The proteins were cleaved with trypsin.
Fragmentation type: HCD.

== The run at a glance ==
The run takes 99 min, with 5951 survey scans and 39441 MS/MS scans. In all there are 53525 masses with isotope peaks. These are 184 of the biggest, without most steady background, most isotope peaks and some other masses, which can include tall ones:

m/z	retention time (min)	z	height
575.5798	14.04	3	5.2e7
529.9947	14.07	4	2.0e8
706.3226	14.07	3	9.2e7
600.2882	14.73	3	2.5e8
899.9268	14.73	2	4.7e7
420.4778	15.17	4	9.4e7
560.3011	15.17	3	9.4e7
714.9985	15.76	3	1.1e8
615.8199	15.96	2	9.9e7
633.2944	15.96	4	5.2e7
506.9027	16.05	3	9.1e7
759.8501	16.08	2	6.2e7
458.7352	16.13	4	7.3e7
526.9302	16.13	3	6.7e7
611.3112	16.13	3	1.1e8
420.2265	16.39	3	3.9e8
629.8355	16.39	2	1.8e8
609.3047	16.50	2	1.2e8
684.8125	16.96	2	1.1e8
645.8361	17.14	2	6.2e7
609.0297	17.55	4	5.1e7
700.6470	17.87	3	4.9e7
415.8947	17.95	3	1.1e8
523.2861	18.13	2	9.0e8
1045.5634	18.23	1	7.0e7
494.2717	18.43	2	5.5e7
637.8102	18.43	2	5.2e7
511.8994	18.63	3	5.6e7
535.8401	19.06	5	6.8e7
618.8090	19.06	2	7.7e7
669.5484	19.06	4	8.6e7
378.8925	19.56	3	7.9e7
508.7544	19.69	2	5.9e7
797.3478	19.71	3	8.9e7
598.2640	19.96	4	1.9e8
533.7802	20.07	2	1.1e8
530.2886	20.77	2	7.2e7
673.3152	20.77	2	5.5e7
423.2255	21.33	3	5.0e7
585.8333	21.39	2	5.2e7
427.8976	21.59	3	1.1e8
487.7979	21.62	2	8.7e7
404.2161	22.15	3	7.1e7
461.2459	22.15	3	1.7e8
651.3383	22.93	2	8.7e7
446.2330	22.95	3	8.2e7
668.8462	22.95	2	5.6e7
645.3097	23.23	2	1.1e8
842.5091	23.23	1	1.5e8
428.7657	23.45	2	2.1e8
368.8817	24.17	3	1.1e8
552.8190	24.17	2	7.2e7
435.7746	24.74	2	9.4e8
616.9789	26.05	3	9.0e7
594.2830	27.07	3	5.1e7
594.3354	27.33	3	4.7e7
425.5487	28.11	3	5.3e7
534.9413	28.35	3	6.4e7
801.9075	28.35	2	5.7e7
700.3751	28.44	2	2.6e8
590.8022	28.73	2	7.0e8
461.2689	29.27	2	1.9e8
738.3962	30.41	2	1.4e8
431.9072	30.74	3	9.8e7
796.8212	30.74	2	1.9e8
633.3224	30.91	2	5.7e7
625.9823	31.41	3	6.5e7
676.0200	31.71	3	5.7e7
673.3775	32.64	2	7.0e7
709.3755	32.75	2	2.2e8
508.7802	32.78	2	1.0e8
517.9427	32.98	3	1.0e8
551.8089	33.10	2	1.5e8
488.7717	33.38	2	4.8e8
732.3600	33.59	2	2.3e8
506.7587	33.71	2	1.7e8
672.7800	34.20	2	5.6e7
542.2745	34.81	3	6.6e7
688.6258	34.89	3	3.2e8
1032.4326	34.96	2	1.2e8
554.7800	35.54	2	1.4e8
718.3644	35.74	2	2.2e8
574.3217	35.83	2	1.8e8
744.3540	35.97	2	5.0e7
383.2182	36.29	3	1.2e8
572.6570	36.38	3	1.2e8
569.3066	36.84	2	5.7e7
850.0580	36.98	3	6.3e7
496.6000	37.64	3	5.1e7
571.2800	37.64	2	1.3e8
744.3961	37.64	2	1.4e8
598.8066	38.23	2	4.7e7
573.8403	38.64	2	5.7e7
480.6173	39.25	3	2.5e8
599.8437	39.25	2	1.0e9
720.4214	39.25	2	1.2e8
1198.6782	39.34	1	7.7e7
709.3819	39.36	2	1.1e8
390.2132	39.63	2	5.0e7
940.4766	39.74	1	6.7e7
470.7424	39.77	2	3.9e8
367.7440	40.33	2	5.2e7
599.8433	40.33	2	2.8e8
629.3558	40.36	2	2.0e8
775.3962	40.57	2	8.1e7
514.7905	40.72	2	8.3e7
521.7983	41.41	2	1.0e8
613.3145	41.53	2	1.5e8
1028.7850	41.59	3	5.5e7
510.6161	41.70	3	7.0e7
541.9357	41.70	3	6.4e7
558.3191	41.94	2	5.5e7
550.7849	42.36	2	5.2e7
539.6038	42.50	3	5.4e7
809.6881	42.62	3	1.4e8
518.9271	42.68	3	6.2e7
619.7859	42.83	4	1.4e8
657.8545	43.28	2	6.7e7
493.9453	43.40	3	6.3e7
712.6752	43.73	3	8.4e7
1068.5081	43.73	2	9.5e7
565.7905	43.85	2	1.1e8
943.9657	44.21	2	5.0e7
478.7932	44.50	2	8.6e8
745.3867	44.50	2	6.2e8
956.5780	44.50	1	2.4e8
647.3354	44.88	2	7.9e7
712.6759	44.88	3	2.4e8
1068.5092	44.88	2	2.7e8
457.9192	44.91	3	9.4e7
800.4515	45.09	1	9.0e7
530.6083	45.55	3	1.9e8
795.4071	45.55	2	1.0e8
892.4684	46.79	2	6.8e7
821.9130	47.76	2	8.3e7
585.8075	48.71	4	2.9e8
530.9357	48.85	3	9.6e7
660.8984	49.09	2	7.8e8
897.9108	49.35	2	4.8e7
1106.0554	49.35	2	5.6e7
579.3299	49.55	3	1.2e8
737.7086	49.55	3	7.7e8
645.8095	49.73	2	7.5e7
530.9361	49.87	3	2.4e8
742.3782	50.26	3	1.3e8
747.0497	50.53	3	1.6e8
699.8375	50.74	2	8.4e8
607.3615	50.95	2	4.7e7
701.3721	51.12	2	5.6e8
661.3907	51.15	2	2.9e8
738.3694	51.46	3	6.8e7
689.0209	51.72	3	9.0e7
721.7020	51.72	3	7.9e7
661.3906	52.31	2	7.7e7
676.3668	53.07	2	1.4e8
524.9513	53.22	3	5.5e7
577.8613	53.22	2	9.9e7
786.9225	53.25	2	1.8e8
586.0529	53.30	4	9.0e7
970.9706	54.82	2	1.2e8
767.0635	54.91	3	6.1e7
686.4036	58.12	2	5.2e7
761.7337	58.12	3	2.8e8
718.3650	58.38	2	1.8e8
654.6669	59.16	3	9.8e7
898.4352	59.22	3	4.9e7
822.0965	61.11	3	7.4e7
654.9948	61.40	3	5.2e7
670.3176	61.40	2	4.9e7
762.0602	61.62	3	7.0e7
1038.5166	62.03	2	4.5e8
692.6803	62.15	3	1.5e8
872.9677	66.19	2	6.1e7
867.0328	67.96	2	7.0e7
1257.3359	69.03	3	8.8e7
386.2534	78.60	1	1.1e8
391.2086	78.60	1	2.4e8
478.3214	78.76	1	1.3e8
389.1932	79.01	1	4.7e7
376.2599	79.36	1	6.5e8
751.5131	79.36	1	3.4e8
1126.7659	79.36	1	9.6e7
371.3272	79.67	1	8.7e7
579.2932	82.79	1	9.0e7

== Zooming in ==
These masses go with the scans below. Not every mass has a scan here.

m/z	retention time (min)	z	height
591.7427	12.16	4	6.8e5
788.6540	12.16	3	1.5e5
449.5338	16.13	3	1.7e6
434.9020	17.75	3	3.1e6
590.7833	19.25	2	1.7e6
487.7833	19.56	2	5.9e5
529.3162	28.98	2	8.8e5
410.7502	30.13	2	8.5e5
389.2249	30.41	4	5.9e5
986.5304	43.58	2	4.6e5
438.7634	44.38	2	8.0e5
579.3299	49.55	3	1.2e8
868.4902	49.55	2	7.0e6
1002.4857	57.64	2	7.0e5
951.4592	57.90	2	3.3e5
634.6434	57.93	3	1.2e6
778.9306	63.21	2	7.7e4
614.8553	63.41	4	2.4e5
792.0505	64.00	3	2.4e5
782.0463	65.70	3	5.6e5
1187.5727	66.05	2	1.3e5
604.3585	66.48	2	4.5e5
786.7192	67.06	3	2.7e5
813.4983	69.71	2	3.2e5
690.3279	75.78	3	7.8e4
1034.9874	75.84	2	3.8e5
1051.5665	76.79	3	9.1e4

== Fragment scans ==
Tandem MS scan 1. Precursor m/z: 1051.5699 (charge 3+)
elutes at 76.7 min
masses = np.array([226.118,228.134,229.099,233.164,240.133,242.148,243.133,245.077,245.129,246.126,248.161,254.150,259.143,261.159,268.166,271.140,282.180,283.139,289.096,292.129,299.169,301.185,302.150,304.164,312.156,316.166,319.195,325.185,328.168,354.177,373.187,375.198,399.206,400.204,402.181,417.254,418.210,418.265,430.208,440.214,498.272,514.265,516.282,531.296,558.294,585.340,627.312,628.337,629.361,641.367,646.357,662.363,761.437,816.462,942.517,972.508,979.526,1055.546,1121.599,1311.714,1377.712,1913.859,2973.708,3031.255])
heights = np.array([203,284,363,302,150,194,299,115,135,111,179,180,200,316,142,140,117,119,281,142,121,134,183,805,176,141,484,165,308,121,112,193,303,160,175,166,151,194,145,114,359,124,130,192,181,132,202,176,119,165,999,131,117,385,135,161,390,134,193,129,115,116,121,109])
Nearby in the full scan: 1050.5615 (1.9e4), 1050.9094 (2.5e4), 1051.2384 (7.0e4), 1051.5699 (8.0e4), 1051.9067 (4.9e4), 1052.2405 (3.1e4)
Assignment: GVFINPAFIEPFGLTLIEAAAYGLPMVATK via the M+2 peak (high, 90%)
Interpreted peaks:
ion	m/z
y6	646.357
b3	304.164
y3	319.195
y9	979.526
y8	816.462
internal PMV	328.168
internal GLPM	399.206
y4	418.265
y11	1121.599
b5	531.296
internal PFG	302.150
internal PAFIE	558.294
y2	248.161
b6	628.337
internal INP	325.185
internal NPAF	430.208
internal AYG	292.129
internal GLP	268.166
internal PAF	316.166
y3-H2O	301.185
internal PFGLT	516.282
b5-NH3	514.265
internal NPA	283.139
internal PFGLTL	629.361

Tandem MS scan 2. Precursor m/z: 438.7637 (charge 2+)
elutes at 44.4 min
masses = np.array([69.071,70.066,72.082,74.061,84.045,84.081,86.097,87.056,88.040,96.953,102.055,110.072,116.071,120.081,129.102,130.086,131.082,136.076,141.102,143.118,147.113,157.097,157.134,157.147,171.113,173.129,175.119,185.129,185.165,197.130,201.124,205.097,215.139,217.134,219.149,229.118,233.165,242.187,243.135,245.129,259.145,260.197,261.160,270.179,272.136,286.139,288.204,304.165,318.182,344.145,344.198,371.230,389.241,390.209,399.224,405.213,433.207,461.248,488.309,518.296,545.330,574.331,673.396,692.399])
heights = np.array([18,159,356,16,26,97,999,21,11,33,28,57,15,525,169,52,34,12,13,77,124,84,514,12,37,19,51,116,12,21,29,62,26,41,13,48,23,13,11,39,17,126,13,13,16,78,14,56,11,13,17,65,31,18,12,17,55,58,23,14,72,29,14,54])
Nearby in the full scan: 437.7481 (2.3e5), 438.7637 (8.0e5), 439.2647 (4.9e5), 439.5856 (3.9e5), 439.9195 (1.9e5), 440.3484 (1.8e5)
Assignment: ALFGVELK (very high, 99%)
Interpreted peaks:
ion	m/z
imm(L/I)	86.097
imm(F)	120.081
a2	157.134
imm(V)	72.082
y1-H2O	129.102
y2	260.197
y1	147.113
b2	185.129
imm(K-NH3)	84.081
internal GV	157.097
internal GVE	286.139
y5	545.330
y3-H2O	371.230
internal FG	205.097
internal FGV	304.165
internal FGVE	433.207
y6	692.399
y1-NH3	130.086
internal VE	229.118
y3	389.241
internal VE-CO	201.124
imm(E)	102.055
internal EL-CO	215.139
imm(E-H2O)	84.045
y4	488.309
internal LF-CO	233.165
y2-H2O	242.187
internal LF	261.160
internal GVEL	399.224
internal EL	243.135
internal LFG	318.182

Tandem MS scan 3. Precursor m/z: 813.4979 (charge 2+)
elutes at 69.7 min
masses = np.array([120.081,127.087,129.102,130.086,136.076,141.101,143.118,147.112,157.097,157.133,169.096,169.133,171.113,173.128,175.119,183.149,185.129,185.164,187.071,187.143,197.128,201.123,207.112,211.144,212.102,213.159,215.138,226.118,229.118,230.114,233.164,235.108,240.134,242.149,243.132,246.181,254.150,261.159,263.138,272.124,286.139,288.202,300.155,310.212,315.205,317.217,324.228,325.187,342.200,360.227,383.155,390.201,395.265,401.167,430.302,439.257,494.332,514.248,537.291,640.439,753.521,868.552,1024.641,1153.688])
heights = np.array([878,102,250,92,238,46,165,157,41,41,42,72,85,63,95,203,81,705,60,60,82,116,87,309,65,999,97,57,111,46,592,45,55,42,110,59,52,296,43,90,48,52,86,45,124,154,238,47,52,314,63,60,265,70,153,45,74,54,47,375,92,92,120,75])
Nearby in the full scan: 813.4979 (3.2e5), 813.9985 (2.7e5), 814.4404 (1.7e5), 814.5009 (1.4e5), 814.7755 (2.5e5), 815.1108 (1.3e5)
Assignment: VIFIEGVDIPIIAVK (very high, 99%)
Interpreted peaks:
ion	m/z
b2	213.159
imm(F)	120.081
a2	185.164
internal IF-CO	233.164
y6	640.439
b3	360.227
internal IP	211.144
internal IF	261.159
internal PIIA	395.265
y1-H2O	129.102
internal IPI	324.228
internal IP-CO	183.149
internal AV-CO	143.118
y1	147.112
y3	317.217
y4	430.302
y10	1024.641
internal DI-CO	201.123
internal DI	229.118
internal IE	243.132
internal IE-CO	215.138
y8	868.552
y1-NH3	130.086
y7	753.521
internal GVD	272.124
internal IEG	300.155
internal AV	171.113
internal IA	185.129
y11	1153.688
internal PIIAV	494.332
internal EGVD	401.167
internal FIE	390.201
internal EG	187.071
y2	246.181
internal EGV	286.139
internal DIPI	439.257
internal IA-CO	157.133
internal GV	157.097

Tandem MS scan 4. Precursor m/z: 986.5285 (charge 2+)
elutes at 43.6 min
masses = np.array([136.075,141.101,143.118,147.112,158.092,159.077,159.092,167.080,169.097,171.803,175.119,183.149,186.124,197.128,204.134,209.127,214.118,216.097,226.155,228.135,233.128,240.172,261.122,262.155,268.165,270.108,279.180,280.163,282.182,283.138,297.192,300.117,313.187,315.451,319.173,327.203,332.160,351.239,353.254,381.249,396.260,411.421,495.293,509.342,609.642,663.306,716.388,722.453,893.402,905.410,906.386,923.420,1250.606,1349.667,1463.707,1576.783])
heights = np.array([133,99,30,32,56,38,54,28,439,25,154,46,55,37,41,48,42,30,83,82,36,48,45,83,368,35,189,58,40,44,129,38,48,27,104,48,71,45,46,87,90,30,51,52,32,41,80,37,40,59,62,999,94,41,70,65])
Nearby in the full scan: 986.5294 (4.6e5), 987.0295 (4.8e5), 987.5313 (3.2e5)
Assignment: KPAVINVVIDPYAGSESGR (high, 95%)
Interpreted peaks:
ion	m/z
y9	923.420
internal PA	169.097
internal PAV	268.165
b3-H2O	279.180
y1	175.119
imm(Y)	136.075
b3	297.192
y3	319.173
internal PA-CO	141.101
y12	1250.606
b4	396.260
internal PAVI	381.249
b2	226.155
internal IN	228.135
internal PYA	332.160
y14	1463.707
y15	1576.783
y9-NH3	906.386
y9-H2O	905.410
b3-NH3	280.163
y1-NH3	158.092
internal NV-CO	186.124
b5	509.342
internal PAVIN	495.293
b2-NH3	209.127
internal VIN	327.203
internal NVV	313.187
internal PY	261.122
internal NV	214.118
y7	663.306
y13	1349.667
b7	722.453
internal PY-CO	233.128
internal AGS	216.097

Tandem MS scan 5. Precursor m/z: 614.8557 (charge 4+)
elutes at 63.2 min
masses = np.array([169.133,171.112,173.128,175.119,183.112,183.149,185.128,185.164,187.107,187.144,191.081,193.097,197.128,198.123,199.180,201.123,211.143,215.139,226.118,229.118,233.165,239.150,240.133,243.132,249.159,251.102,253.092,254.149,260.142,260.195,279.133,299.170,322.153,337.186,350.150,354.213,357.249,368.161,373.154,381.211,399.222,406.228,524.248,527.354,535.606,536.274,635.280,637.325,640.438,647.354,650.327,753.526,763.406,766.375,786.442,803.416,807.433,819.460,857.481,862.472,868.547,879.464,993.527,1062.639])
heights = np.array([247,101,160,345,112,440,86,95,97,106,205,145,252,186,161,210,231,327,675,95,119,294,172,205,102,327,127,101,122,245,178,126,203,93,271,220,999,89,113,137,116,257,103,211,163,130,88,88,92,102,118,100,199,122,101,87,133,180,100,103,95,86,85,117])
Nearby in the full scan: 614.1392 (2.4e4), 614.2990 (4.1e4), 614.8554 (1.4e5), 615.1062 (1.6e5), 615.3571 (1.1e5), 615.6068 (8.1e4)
Assignment: VPQKPTC[+57.0215]LLE[+14.0157]LTGHDLIGLPLK (very low, 20%); else VPQK[+14.0157]PTC[+57.0215]LLELTGHDLIGLPLK (very low, 15%)
The site of the modification is ambiguous.
Interpreted peaks for the leading candidate:
ion	m/z
y3	357.249
b2	197.128
a2	169.133
y2	260.195
internal PQK	354.213
y5	527.354
y10	1062.639
internal DLIG	399.222
y21+++	786.442
y7	753.526
y8	868.547
y6	640.438

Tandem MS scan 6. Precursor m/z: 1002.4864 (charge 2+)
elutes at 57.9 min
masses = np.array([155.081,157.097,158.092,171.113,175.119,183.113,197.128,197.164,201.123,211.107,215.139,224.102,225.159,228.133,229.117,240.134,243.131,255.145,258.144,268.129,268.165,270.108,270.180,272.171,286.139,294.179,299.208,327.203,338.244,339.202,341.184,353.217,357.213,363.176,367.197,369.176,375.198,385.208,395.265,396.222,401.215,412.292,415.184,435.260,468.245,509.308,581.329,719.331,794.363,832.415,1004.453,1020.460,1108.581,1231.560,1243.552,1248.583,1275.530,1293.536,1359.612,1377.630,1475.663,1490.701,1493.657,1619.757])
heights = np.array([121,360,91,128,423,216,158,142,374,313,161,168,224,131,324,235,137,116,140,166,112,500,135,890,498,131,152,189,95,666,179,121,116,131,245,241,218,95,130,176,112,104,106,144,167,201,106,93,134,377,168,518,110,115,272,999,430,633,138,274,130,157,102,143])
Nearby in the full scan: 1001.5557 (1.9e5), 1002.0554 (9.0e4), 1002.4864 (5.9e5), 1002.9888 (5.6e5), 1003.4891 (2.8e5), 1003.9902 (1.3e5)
Assignment: EVGVEIEPFGDLNTEAER (very high, 99%)
Interpreted peaks:
ion	m/z
y11	1248.583
b3	286.139
y1	175.119
y7	832.415
a2	201.123
b2	229.117
b2-H2O	211.107
y12	1377.630
b4-H2O	367.197
y3	375.198
b3-H2O	268.129
y13	1490.701
y14	1619.757
a3	258.144
y12-H2O	1359.612
a4	357.213
y11-NH3	1231.560
b4	385.208
y6	719.331
y1-NH3	158.092

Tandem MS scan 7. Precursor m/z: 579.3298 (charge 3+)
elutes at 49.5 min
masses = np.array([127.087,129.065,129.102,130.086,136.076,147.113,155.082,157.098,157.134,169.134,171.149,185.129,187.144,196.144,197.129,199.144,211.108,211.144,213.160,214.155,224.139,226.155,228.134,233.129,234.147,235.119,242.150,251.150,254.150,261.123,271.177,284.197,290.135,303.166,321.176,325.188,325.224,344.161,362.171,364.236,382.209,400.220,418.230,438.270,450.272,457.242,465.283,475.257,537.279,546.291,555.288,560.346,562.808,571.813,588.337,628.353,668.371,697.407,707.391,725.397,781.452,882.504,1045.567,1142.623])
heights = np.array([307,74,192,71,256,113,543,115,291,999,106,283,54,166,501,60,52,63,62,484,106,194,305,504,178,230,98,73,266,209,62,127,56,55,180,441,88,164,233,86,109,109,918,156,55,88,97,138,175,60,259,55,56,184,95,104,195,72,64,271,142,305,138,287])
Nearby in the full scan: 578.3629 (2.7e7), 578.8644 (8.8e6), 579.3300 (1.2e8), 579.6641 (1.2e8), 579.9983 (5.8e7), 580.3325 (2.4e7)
Assignment: VGPVQLPYTLLHPSSK (very high, 99%)
Interpreted peaks:
ion	m/z
y4	418.230
internal PVQ	325.188
y8	882.504
y10	1142.623
internal PYTLLH	725.397
b3	254.150
y5	555.288
imm(Y)	136.076
internal PYT	362.171
y6	668.371
a3	226.155
a2	129.102
y10++	571.813
y3	321.176
y2	234.147
y5-H2O	537.279
internal PYT-H2O	344.161
internal PVQL	438.270
y7	781.452
y9	1045.567
internal LPYT	475.257
b2	157.098
y1	147.113
y4-H2O	400.220
internal GPVQ	382.209
y11++	628.353
internal TLLH	465.283
internal PYTLL	588.337
internal LLH	364.236
y1-NH3	130.086
y10-H2O++	562.808
y3-H2O	303.166

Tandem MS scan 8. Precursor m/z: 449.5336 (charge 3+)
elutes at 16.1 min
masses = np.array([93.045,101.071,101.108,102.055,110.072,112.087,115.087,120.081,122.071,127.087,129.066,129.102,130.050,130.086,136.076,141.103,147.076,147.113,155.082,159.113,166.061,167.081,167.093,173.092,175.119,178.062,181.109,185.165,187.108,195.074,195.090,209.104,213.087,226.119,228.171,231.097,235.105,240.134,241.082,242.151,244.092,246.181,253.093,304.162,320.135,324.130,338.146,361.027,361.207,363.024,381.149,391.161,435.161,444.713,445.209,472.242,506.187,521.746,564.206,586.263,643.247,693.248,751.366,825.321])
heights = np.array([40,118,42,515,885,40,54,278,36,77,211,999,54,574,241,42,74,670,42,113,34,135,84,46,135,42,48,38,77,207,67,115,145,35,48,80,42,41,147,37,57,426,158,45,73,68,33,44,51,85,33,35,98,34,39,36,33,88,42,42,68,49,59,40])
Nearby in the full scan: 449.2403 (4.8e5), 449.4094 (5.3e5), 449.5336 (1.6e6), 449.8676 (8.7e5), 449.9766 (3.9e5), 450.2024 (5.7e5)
Assignment: EEEAHDFQDVK (very high, 99%)
Interpreted peaks:
ion	m/z
y1-H2O	129.102
imm(H)	110.072
y1	147.113
y1-NH3	130.086
a1	102.055
y2	246.181
imm(F)	120.081
internal HD	253.093
b2-H2O	241.082
imm(Q)	101.071
internal AH	209.104
a2	231.097
internal EAH-H2O	320.135
internal AHD	324.130
y6	751.366
internal QD	244.092
y3	361.207
b6-H2O	693.248
y2-H2O	228.171
y3++	181.109
imm(K)	101.108
y4-NH3	472.242
internal DFQ	391.161
y7++	444.713
internal DFQD	506.187
internal EAH	338.146

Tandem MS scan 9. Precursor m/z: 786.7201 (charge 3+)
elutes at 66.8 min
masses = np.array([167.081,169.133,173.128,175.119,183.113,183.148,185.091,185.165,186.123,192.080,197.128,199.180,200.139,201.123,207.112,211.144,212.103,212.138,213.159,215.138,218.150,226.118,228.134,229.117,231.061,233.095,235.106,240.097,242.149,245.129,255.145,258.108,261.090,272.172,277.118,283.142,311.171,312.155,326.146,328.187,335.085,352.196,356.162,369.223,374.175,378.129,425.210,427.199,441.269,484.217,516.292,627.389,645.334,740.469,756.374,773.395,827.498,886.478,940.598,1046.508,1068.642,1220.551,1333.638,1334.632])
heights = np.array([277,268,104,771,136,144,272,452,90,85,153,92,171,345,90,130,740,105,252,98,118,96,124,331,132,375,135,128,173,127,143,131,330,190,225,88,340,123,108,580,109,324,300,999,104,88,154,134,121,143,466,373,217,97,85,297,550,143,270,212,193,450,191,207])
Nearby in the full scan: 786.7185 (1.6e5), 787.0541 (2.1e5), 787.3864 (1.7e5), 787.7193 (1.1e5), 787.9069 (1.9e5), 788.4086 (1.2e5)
Assignment: EMLAGVNPNVIC[+71.0371]C[+57.0215]LQEFPPR (high, 90%)
Interpreted peaks:
ion	m/z
y3	369.223
y1	175.119
y4	516.292
y9	1220.551
a2	233.095
internal VNP	311.171
b2	261.090
y3-NH3	352.196
b3-H2O	356.162
y6	773.395
y5	645.334
y8	1046.508
y10 M+1	1334.632
y10	1333.638
y2	272.172
internal LAG	242.149
b5-H2O	484.217
y7	886.478
y2-NH3	255.145
b4-H2O	427.199
internal AGV	228.134
internal NPN	326.146
b3	374.175
y6-NH3	756.374

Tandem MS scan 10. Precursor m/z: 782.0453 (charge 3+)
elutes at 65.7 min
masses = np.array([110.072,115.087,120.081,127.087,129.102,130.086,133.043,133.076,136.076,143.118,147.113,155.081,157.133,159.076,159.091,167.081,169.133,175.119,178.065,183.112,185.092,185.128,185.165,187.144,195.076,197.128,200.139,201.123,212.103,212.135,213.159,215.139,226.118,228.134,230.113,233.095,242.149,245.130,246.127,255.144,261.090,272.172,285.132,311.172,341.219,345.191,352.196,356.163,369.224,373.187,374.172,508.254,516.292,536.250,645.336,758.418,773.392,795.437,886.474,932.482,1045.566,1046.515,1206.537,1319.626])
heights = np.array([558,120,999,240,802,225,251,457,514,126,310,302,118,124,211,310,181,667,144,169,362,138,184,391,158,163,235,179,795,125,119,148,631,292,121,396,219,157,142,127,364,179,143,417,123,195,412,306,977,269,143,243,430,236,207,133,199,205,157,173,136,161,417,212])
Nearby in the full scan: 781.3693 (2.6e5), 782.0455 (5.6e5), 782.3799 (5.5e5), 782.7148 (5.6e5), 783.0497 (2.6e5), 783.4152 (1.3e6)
Compared with scan 9, this peptide measures about 14.02 Da lighter. Recurring here: that scan's y1, y2, y3, y4, y5, y6, y7 and y8. Shifted by that mass: scan 9's y9 to 1206.537, y10 to 1319.626.
Assignment: EMLAGVNPNVIC[+57.0215]C[+57.0215]LQEFPPR (very high, 99%)
Interpreted peaks:
ion	m/z
imm(F)	120.081
y3	369.224
y1	175.119
y4	516.292
y9	1206.537
internal VNP	311.172
y3-NH3	352.196
a2	233.095
b2	261.090
b3-H2O	356.163
internal AGV	228.134
internal VIC[+57.0215]	373.187
imm(C(cam))	133.043
internal LAG	242.149
y10	1319.626
y5	645.336
y6	773.392
y2	272.172
y8	1046.515
y7	886.474
b3	374.172
y2-NH3	255.144
internal LAGV	341.219

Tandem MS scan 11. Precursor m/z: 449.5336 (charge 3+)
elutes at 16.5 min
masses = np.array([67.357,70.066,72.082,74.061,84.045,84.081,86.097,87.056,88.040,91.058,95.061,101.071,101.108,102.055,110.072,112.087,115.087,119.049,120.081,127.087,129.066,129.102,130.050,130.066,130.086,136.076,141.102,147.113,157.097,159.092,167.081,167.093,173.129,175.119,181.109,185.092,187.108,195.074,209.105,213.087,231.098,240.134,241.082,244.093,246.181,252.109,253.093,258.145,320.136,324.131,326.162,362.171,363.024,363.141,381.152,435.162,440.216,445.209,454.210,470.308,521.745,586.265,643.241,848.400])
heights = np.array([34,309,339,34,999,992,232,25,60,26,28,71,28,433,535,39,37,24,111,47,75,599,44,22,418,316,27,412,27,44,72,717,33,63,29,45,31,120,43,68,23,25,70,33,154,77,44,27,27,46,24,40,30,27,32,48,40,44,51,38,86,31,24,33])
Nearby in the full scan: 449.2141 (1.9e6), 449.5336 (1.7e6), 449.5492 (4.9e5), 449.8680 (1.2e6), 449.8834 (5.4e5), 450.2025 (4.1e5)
Same precursor as scan 8 and at about the same time. Recurring here: that scan's y1, y2 and y3++.
Assignment: EEEAHDFQDVK (high, 90%)
Interpreted peaks:
ion	m/z
imm(E-H2O)	84.045
imm(K-NH3)	84.081
y1-H2O	129.102
imm(H)	110.072
a1	102.055
y1-NH3	130.086
y1	147.113
imm(V)	72.082
y2	246.181
imm(F)	120.081
imm(Q)	101.071
b2-H2O	241.082
imm(D)	88.040
internal AHD	324.131
y1++	74.061
y3++	181.109
imm(K)	101.108
a2	231.098

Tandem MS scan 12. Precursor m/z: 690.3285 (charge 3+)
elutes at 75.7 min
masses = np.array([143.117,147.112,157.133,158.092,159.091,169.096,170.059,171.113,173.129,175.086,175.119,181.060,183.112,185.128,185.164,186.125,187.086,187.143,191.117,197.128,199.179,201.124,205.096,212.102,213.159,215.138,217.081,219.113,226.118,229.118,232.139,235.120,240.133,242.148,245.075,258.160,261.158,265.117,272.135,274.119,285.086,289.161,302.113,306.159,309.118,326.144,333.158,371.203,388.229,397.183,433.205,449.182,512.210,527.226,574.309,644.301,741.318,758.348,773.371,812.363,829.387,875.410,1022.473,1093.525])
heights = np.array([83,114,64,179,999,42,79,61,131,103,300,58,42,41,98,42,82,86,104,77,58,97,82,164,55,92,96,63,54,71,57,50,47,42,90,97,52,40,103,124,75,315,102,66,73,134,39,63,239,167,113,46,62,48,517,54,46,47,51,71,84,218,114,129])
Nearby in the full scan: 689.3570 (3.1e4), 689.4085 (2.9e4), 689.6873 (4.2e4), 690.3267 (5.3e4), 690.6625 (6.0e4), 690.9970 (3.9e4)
Assignment: FGIDPNNAFAFWDWVGGR (very high, 99%)
Interpreted peaks:
ion	m/z
imm(W)	159.091
y5	574.309
y3	289.161
y1	175.119
y4	388.229
y7	875.410
y1-NH3	158.092
internal PNNA	397.183
internal PN	212.102
internal PNN	326.144
y9	1093.525
internal WD-CO	274.119
y8	1022.473
b4	433.205
internal AF-CO	191.117
y3-NH3	272.135
internal WD	302.113
internal ID-CO	201.124
b8	829.387
internal GI-CO	143.117
b2-H2O	187.086
b2	205.096
b8-NH3	812.363
internal ID	229.118
internal AF	219.113
y4-NH3	371.203
internal GI	171.113
y2	232.139
b6	644.301
b7	758.348
internal FWD	449.182
b7-NH3	741.318
internal NAF	333.158

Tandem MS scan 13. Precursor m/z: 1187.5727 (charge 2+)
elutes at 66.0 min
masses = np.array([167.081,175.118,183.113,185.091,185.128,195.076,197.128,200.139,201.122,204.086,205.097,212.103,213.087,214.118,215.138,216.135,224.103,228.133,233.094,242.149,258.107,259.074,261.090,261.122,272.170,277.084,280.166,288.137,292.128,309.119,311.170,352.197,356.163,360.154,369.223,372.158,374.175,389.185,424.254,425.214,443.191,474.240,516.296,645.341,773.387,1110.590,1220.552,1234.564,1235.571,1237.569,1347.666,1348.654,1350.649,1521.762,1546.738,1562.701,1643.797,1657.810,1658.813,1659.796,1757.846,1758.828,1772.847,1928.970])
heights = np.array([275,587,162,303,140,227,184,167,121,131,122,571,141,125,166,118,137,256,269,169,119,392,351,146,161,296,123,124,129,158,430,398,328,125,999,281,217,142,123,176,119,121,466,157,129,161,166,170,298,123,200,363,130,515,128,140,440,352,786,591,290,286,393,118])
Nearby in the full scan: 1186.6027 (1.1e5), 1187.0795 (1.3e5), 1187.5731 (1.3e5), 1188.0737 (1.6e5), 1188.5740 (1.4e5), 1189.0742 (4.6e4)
Relative to scan 9, the neutral mass is about 15.99 Da heavier. Recurring here: scan 9's y1, y2, y3, y4, y5, y6 and y9. Shifted by that mass: scan 9's b2 to 277.084.
Assignment: EM[+15.9949]LAGVNPNVIC[+71.0371]C[+57.0215]LQEFPPR (moderate, 75%)
Interpreted peaks:
ion	m/z
y3	369.223
y1	175.118
y4	516.296
y13	1643.797
internal VNP	311.170
y3-NH3	352.197
b2-H2O	259.074
b2	277.084
y14	1757.846
b3-H2O	372.158
internal AGV	228.133
internal VNPN	425.214
internal LAG	242.149
y9	1220.552
y2	272.170
y5	645.341
internal M[+15.9949]LAG	389.185
b2-CH4SO	213.087
y6	773.387
y12	1546.738
internal PNVI	424.254
b4-H2O	443.191

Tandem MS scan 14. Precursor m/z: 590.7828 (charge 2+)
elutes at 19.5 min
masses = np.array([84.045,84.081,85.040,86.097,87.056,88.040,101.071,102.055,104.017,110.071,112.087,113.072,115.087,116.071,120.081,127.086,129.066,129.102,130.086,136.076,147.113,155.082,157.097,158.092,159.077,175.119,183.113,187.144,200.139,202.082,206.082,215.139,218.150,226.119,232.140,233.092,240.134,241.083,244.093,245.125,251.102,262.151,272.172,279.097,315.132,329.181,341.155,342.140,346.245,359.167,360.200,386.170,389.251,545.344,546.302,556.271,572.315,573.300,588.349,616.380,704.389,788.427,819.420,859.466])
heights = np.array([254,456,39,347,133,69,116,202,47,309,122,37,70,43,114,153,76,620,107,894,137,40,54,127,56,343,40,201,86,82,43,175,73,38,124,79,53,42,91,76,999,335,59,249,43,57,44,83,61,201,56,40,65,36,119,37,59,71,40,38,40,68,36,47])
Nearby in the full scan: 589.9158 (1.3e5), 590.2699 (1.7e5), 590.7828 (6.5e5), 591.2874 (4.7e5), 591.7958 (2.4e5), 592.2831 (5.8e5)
Assignment: not identified

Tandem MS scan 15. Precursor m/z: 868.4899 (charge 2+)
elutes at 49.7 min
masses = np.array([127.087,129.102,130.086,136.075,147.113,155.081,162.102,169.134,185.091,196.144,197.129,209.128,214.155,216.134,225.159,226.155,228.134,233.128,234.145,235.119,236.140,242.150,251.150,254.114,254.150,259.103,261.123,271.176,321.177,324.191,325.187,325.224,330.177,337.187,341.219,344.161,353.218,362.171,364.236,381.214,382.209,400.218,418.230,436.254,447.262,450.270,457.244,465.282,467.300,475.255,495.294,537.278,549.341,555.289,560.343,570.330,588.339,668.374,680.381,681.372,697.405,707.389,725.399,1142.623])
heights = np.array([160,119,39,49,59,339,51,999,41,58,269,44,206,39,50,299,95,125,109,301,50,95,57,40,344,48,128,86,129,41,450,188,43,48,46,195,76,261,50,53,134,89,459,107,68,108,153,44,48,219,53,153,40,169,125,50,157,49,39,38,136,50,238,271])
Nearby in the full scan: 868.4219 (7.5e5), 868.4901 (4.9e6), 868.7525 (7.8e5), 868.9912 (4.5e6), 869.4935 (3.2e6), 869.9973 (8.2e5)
The same neutral mass as scan 7, at another charge and at about the same time. Shared peaks include scan 7's b3, y1, y2, y3, y4, y5, y6 and y10.
Assignment: VGPVQLPYTLLHPSSK (very high, 99%)
Interpreted peaks:
ion	m/z
y4	418.230
internal PVQ	325.187
b3	254.150
a3	226.155
y10	1142.623
internal PYT	362.171
internal PYTLLH	725.399
internal LPYT	475.255
internal PYT-H2O	344.161
a4	325.224
y5	555.289
internal PYTLL	588.339
y5-H2O	537.278
internal GPVQ	382.209
y3	321.177
a2	129.102
y2	234.145
y4-H2O	400.218
b4	353.218
y1	147.113
b3-H2O	236.140
internal LLH	364.236
y6	668.374
imm(Y)	136.075
internal VQL	341.219
internal TLLH	465.282
y1-NH3	130.086
y2-H2O	216.134

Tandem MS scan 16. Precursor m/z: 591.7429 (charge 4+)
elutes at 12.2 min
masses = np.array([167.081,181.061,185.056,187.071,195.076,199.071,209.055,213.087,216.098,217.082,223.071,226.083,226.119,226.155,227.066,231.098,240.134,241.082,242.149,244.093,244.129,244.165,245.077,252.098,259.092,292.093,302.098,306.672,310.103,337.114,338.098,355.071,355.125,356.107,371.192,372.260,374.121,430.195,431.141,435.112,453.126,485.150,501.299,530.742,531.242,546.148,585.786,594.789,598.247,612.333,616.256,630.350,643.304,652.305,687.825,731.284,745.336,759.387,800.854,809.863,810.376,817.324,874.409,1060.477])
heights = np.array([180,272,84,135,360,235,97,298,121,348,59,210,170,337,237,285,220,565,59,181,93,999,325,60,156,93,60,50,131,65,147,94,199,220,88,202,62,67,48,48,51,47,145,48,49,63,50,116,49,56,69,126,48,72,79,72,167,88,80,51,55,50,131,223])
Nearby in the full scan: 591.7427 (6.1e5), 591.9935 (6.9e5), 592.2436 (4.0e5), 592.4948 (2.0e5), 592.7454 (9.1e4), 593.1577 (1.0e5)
Assignment: EENEDEEDADKGEDEEEKPK (very high, 99%)
Interpreted peaks:
ion	m/z
y2	244.165
b2-H2O	241.082
internal ED-CO	217.082
y2-H2O	226.155
internal ED	245.077
a2	231.098
internal ED-H2O	227.066
y9	1060.477
b3-NH3	356.107
internal EN-H2O	226.083
y3	372.260
b3-H2O	355.125
internal EN	244.093
y13++	745.336
b2	259.092
y4	501.299
internal DA	187.071
y7	874.409
y5	630.350
internal EN-CO	216.098
y10++	594.789
internal DK	244.129
y6-H2O++	371.192
y6	759.387
y14-H2O++	800.854
y12++	687.825
y11++	652.305
internal DADK	430.195
internal EDE	374.121
internal DAD	302.098
y4-H2O++	242.149
y5-H2O	612.333
y14++	809.863
y10-H2O++	585.786
y5-H2O++	306.672
y9++ M+1	531.242
internal EDAD	431.141
y9++	530.742
y11-H2O++	643.304
b4-NH3	485.150

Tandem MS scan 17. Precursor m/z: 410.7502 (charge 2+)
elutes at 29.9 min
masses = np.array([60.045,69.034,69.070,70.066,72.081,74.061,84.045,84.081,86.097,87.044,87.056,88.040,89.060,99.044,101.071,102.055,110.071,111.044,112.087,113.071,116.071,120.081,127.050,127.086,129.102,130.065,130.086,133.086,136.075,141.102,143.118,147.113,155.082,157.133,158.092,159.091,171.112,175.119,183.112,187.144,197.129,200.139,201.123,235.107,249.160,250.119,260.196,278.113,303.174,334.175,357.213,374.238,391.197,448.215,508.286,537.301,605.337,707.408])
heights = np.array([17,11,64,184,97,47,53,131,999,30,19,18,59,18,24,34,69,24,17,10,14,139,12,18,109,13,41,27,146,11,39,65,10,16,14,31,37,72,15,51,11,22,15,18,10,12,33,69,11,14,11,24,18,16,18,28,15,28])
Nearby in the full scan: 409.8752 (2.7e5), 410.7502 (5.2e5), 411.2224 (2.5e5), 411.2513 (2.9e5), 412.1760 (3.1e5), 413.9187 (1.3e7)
Assignment: IGIYNIK (very high, 99%)
Interpreted peaks:
ion	m/z
imm(L/I)	86.097
imm(Y)	136.075
imm(K-NH3)	84.081
y1-H2O	129.102
internal YN	278.113
y1	147.113
y1-NH3	130.086
a2	143.118
b2	171.112
y2	260.196
y4	537.301
y6	707.408
y3	374.238
imm(N)	87.056
internal IYN	391.197
internal GIYN	448.215
internal GIY	334.175
internal YN-CO	250.119
y3-NH3	357.213

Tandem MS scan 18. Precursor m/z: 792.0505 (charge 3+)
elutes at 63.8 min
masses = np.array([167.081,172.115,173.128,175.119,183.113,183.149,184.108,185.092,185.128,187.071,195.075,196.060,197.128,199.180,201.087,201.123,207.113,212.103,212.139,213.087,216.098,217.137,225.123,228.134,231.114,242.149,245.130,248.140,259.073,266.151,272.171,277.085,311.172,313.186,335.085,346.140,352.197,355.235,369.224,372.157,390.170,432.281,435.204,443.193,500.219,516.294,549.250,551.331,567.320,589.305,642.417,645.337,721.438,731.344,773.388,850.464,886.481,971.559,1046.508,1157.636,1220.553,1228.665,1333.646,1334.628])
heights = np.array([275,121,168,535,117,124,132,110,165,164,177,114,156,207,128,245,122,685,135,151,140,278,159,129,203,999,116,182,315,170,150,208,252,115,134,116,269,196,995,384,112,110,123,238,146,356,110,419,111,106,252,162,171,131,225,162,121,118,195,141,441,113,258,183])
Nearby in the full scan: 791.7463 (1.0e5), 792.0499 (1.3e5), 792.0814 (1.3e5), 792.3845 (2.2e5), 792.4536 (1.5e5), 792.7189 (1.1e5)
Relative to scan 9, this peptide measures about 15.99 Da heavier. Recurring here: that scan's y3, y4, y5, y6, y7, y8, y9 and y10. Moved by the same mass: that scan's b2 to 277.085, b3 to 390.170.
Assignment: EM[+15.9949]LAGVNPNVIC[+71.0371]C[+57.0215]LQEFPPR (high, 90%)
Interpreted peaks:
ion	m/z
internal LAG	242.149
y3	369.224
y1	175.119
y9	1220.553
b3-H2O	372.157
y4	516.294
b2-H2O	259.073
y3-NH3	352.197
y10	1333.646
internal VNP	311.172
b4-H2O	443.193
y6	773.388
b2	277.085
y8	1046.508
y5	645.337
b2-CH4SO	213.087
y2	272.171
b5-H2O	500.219
b7	731.344
internal AGV	228.134
y7	886.481
b3	390.170

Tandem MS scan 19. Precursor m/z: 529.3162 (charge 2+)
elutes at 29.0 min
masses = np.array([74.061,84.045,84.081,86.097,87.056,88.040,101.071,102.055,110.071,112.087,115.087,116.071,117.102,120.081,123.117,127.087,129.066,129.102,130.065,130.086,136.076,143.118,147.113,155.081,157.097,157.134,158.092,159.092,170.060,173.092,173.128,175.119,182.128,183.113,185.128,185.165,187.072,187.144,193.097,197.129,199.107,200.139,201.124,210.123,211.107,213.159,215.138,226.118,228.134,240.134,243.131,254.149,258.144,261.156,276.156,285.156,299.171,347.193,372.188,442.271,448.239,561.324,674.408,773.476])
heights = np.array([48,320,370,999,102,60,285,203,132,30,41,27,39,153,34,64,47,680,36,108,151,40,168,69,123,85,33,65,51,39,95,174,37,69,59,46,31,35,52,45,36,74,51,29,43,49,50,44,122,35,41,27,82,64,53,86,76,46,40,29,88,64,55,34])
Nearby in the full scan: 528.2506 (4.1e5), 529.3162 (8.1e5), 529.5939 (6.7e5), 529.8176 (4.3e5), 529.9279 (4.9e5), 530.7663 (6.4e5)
Assignment: GVQVILTAEK (very high, 99%)
Interpreted peaks:
ion	m/z
imm(L/I)	86.097
a2	129.102
imm(K-NH3)	84.081
imm(E-H2O)	84.045
imm(Q)	101.071
imm(E)	102.055
y1	147.113
b2	157.097
y1-NH3	130.086
y4	448.239
b3	285.156
y2-H2O	258.144
y5	561.324
y6	674.408
y2	276.156
imm(T)	74.061
y3	347.193
y7	773.476

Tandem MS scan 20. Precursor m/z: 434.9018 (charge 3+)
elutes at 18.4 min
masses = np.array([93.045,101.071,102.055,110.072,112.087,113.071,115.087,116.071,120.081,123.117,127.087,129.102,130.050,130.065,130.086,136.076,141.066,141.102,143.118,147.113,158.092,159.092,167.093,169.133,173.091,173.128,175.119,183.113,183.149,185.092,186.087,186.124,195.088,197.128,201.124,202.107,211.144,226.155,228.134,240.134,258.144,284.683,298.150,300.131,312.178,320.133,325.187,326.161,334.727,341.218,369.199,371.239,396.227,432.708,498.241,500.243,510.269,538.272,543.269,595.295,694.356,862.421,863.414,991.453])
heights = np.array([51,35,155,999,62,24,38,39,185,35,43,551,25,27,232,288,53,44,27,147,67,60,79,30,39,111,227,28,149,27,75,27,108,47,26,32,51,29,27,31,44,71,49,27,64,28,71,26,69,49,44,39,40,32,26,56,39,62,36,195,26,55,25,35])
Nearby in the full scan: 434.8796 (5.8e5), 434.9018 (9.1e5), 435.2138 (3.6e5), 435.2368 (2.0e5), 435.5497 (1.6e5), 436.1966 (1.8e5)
Assignment: VPLNANVPEH[+57.0215]R (moderate, 65%); else VPLNANVPE[+57.0215]HR (very low, 10%)
The site of the modification is ambiguous.
Interpreted peaks for the leading candidate:
ion	m/z
imm(H)	110.072
y1	175.119
y4	595.295
imm(E)	102.055
internal PLN	325.187
y1-NH3	158.092
imm(R-NH3)	112.087
y7-NH3	862.421
y4++	298.150
b2	197.128
y2	369.199
internal PLNA	396.227
internal PLNAN	510.269
a2	169.133
internal NAN	300.131
y3	498.241
y5	694.356

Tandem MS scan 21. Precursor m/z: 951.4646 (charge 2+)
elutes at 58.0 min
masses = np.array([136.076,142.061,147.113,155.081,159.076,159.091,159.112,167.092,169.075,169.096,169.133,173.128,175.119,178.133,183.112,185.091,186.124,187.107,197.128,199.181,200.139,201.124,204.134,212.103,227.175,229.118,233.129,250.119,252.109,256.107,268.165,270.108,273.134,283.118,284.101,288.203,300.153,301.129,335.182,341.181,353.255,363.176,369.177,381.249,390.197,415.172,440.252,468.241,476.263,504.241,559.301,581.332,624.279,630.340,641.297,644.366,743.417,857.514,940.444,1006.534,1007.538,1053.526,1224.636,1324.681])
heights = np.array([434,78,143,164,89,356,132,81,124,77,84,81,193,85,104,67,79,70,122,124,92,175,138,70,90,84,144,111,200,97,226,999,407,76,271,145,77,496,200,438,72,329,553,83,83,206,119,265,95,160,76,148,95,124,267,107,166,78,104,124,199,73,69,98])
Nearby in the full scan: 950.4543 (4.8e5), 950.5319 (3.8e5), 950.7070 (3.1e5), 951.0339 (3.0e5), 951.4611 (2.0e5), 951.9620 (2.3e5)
Assignment: NWNYTGLIDAIHNGEGK (very high, 99%)
Interpreted peaks:
ion	m/z
b2	301.129
imm(Y)	136.076
a2	273.134
imm(W)	159.091
b2-NH3	284.101
y6	641.297
b3	415.172
y5	504.241
y1	147.113
y2	204.134
y9	940.444
y13	1324.681
y6-NH3	624.279
y4	390.197
y2-H2O	186.124
internal IDA	300.153
b2-H2O	283.118
y10	1053.526
y2-NH3	187.107

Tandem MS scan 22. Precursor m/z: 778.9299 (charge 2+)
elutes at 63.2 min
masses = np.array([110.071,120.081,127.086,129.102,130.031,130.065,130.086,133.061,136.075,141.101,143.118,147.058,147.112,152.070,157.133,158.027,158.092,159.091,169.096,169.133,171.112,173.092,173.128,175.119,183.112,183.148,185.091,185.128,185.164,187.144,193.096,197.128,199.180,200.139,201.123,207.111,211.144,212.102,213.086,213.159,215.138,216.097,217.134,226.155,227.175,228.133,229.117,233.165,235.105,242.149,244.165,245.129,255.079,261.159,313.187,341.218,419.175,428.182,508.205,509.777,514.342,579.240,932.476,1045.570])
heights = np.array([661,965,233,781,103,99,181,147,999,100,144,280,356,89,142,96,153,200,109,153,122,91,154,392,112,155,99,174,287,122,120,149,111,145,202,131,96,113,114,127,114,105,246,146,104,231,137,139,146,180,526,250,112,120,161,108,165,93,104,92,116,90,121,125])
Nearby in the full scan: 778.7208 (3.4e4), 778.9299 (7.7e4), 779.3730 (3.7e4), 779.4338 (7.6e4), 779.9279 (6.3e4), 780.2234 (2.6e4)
Assignment: none found

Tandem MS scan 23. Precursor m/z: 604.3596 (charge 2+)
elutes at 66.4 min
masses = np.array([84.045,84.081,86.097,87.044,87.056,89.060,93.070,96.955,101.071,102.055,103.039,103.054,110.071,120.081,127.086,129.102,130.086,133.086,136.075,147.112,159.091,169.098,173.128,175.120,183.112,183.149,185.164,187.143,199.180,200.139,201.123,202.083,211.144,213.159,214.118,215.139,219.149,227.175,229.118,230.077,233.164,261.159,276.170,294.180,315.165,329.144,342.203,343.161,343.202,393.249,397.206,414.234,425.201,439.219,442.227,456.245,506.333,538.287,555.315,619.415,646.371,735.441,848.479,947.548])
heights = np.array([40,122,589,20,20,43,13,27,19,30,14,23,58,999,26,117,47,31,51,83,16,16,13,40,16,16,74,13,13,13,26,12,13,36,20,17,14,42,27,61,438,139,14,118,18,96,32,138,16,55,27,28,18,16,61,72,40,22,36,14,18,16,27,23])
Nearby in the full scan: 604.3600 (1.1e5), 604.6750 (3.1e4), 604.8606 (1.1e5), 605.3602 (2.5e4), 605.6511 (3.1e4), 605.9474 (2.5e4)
Assignment: FLVNDILVFK (very high, 99%)
Interpreted peaks:
ion	m/z
imm(F)	120.081
imm(L/I)	86.097
a2	233.164
b2	261.159
internal NDI	343.161
imm(K-NH3)	84.081
y2	294.180
y1-H2O	129.102
internal VND	329.144
y1	147.112
internal LV-CO	185.164
internal NDIL	456.245
internal ND	230.077
internal LVND	442.227
y3	393.249
y1-NH3	130.086
internal IL	227.175
y4	506.333
internal LV	213.159
internal DIL	342.203
internal DI	229.118
y7	848.479
internal DI-CO	201.123
y8	947.548
internal VN	214.118
imm(N)	87.056
y5	619.415
y2-H2O	276.170
internal IL-CO	199.180
internal ND-CO	202.083

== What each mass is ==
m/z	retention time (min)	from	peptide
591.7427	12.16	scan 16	EENEDEEDADKGEDEEEKPK
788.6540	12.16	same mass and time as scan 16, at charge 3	EENEDEEDADKGEDEEEKPK
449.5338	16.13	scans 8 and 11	EEEAHDFQDVK
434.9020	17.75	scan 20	VPLNANVPEH[+57.0215]R (uncertain)
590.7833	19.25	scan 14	no label
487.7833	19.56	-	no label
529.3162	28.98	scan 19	GVQVILTAEK
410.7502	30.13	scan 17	IGIYNIK
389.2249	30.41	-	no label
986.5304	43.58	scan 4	KPAVINVVIDPYAGSESGR
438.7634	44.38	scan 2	ALFGVELK
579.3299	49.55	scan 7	VGPVQLPYTLLHPSSK
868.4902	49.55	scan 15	VGPVQLPYTLLHPSSK
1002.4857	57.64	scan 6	EVGVEIEPFGDLNTEAER
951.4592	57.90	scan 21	NWNYTGLIDAIHNGEGK
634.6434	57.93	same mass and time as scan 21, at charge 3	NWNYTGLIDAIHNGEGK
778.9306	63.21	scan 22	no label
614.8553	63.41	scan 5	VPQKPTC[+57.0215]LLE[+14.0157]LTGHDLIGLPLK (only a guess)
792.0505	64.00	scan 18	EM[+15.9949]LAGVNPNVIC[+71.0371]C[+57.0215]LQEFPPR
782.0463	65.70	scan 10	EMLAGVNPNVIC[+57.0215]C[+57.0215]LQEFPPR
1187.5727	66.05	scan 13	EM[+15.9949]LAGVNPNVIC[+71.0371]C[+57.0215]LQEFPPR (uncertain)
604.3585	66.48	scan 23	FLVNDILVFK
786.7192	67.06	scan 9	EMLAGVNPNVIC[+71.0371]C[+57.0215]LQEFPPR
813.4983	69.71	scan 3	VIFIEGVDIPIIAVK
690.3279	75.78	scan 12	FGIDPNNAFAFWDWVGGR
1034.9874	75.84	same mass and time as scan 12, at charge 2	FGIDPNNAFAFWDWVGGR
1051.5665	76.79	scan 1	GVFINPAFIEPFGLTLIEAAAYGLPMVATK via the M+2 peak